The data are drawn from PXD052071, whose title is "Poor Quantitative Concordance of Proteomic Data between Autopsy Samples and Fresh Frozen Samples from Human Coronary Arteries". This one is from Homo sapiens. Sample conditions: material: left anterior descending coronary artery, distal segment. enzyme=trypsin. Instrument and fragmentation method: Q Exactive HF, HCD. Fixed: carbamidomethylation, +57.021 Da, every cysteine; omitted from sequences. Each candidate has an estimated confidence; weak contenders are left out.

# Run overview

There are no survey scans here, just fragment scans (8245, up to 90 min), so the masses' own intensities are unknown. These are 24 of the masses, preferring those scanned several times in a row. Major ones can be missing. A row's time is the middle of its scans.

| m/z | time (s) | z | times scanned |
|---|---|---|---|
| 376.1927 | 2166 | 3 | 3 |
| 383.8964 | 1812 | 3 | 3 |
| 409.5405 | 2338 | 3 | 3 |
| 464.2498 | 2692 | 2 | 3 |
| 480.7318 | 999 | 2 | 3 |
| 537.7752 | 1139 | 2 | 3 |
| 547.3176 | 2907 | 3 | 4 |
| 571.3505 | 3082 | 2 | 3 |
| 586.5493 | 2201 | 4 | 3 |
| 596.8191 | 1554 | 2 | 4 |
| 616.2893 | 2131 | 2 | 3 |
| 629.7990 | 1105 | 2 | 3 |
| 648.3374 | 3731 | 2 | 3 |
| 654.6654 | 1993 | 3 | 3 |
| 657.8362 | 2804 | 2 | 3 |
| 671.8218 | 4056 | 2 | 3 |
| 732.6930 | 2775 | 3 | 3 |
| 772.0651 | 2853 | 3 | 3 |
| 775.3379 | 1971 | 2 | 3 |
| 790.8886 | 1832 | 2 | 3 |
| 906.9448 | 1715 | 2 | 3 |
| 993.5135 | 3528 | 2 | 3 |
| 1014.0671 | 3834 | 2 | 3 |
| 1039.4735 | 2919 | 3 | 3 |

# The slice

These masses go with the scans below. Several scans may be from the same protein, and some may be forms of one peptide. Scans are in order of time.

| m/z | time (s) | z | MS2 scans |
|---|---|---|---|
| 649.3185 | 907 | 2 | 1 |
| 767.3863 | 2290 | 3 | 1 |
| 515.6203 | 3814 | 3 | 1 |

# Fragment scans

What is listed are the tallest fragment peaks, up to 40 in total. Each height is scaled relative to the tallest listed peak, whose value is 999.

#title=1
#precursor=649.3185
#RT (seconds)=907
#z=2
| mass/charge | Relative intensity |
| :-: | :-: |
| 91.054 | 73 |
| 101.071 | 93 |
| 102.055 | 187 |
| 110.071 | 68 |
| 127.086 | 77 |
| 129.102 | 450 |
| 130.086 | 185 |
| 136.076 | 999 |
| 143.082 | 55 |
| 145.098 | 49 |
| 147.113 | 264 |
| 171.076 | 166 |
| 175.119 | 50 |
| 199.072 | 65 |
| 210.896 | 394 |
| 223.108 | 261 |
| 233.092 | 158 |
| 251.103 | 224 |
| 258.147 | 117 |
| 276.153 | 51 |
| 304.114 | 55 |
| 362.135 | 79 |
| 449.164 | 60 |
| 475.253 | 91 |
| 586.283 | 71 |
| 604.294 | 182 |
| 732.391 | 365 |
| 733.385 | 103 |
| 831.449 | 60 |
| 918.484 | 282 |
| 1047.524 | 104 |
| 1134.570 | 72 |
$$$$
Peak identities: 147.113 y1, 276.153 y2, 475.253 y4, 604.294 y5, 732.391 y6, 831.449 y7, 918.484 y8, 1047.524 y9, 1134.570 y10, 251.103 b2, 129.102 y1-H2O, 130.086 y1-NH3, 258.147 y2-H2O, 586.283 y5-H2O, 233.092 b2-H2O, 362.135 b3-H2O, 449.164 b4-H2O, 223.108 a2, 304.114 int SES, 101.071 imm(Q), 102.055 imm(E), 136.076 imm(Y)
Suggested sequence: YSESVKEAQEK
Match confidence: almost certain, 99%

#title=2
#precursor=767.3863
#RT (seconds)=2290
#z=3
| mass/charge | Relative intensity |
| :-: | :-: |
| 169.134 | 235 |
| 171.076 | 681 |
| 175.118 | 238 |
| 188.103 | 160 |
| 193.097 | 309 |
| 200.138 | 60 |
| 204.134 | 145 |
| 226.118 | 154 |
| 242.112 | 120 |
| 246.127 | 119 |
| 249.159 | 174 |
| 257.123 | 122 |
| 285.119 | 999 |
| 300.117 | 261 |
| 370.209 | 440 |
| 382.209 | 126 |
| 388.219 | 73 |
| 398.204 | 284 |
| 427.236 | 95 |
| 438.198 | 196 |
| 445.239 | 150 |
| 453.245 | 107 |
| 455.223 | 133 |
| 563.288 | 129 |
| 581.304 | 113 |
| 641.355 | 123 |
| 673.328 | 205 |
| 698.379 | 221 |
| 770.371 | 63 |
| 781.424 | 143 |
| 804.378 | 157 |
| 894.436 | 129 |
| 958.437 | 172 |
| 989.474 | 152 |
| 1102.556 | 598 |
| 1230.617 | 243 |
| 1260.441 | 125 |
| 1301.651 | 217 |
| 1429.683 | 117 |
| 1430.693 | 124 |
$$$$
Peak identities: no assignments
Suggested sequence: unassigned

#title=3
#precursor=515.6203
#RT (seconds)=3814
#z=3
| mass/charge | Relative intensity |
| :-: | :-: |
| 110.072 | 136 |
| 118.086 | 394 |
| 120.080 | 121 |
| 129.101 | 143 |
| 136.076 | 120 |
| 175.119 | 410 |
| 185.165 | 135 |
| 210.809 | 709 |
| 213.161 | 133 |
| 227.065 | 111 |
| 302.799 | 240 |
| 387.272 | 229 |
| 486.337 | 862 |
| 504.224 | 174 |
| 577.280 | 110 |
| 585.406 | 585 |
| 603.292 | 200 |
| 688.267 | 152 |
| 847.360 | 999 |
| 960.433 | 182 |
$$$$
Peak identities: 175.119 y1, 387.272 y3, 486.337 y4, 585.406 y5, 504.224 b4, 603.292 b5, 847.360 b7, 960.433 b8, 185.165 int LV-CO, 213.161 int LV
Suggested sequence: RDTMVEDLVVLVR
Match confidence: almost certain, 99%

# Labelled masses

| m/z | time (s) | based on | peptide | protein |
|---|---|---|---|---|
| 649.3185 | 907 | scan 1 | YSESVKEAQEK | TPM2 |
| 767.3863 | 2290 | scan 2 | unlabelled | - |
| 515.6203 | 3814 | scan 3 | RDTMVEDLVVLVR | C8B |